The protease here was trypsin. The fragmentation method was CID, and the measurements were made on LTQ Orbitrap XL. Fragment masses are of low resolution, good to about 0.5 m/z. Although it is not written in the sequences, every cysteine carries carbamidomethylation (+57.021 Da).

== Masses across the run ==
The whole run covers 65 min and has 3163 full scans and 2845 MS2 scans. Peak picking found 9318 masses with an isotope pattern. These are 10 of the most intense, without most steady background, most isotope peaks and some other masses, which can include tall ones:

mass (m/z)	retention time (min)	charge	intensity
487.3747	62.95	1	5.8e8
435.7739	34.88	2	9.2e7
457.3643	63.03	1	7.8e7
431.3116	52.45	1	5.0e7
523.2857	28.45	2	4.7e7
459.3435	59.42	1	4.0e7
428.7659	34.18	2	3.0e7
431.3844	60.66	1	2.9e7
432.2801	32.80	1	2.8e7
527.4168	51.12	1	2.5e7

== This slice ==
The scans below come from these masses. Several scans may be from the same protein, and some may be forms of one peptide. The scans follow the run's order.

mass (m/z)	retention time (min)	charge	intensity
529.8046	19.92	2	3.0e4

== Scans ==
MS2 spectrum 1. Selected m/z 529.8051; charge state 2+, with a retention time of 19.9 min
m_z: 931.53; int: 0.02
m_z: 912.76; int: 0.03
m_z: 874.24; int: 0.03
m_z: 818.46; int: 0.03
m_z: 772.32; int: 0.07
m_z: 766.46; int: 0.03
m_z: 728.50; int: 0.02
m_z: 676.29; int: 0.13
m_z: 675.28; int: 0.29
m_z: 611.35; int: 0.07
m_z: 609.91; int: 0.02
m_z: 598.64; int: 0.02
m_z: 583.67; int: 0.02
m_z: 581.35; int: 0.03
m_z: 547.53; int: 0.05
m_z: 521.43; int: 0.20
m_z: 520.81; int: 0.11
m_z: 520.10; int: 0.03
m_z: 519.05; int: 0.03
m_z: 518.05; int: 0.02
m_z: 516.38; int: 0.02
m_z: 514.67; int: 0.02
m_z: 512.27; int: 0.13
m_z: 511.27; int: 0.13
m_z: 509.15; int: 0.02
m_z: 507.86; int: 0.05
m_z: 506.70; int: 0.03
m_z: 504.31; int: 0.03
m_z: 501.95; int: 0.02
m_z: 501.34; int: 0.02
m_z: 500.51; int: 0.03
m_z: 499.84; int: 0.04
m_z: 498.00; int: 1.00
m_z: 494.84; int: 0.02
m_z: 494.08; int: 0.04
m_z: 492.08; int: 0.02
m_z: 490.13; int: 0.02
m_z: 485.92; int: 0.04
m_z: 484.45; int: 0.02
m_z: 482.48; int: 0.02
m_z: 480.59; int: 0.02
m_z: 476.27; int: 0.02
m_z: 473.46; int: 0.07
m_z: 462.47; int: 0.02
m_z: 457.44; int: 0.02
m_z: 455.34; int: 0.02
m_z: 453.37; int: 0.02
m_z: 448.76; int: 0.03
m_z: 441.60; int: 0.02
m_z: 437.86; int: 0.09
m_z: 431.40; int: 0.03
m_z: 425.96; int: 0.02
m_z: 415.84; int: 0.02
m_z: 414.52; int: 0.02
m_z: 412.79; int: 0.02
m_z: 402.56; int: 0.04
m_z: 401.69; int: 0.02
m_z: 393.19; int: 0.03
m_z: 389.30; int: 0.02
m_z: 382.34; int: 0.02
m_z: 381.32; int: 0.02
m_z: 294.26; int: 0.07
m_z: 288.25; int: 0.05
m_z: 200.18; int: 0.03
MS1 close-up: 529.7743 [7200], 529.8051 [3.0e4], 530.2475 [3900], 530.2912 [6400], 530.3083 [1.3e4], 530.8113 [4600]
Fragment matches: y2 = 294.26 | y3 = 393.19 | y8++ = 437.86 | precursor-H2O++ = 520.81 | y6 = 675.28 | y6 iso1 = 676.29
Proposed peptide: LAAKPNAVM[+15.9949]K, probability 99%

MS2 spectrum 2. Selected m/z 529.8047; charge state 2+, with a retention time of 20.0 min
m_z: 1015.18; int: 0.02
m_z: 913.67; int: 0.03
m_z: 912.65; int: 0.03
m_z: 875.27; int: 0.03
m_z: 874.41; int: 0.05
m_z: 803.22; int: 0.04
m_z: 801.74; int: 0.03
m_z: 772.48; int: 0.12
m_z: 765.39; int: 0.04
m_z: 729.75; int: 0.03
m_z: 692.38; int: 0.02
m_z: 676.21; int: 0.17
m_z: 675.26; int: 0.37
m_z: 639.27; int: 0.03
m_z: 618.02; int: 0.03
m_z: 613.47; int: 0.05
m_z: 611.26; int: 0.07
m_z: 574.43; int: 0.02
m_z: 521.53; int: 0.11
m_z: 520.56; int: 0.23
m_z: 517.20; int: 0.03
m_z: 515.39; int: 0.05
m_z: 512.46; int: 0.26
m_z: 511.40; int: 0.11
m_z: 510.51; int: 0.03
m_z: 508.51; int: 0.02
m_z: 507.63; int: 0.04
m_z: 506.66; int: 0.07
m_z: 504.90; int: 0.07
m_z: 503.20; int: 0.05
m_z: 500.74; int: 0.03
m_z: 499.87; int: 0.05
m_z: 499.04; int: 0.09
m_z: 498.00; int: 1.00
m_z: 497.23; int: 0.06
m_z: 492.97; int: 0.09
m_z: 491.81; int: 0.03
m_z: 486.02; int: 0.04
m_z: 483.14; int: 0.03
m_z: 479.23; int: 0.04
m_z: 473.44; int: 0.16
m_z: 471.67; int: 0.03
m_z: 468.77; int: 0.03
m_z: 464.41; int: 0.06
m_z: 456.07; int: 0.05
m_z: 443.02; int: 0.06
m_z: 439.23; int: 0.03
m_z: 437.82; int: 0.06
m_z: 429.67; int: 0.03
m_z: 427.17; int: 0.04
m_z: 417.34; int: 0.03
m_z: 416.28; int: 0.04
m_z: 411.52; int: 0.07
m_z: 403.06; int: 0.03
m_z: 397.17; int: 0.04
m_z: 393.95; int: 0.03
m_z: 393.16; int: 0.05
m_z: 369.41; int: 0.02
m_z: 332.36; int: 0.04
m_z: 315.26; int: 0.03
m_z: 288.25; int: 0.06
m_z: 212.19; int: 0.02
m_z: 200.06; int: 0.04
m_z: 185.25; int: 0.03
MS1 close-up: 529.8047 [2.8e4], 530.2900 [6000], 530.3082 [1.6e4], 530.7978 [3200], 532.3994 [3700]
Fragment matches: b2 = 185.25 | y3 = 393.16 | y9++ = 473.44 | precursor-H2O++ = 520.56 | y6 = 675.26 | y6 iso1 = 676.21 | b8 = 765.39 | y8 = 874.41 | y8 iso1 = 875.27
Proposed peptide: LAAKPNAVM[+15.9949]K, probability 99%

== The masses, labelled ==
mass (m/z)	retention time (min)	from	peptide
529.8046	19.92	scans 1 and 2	LAAKPNAVM[+15.9949]K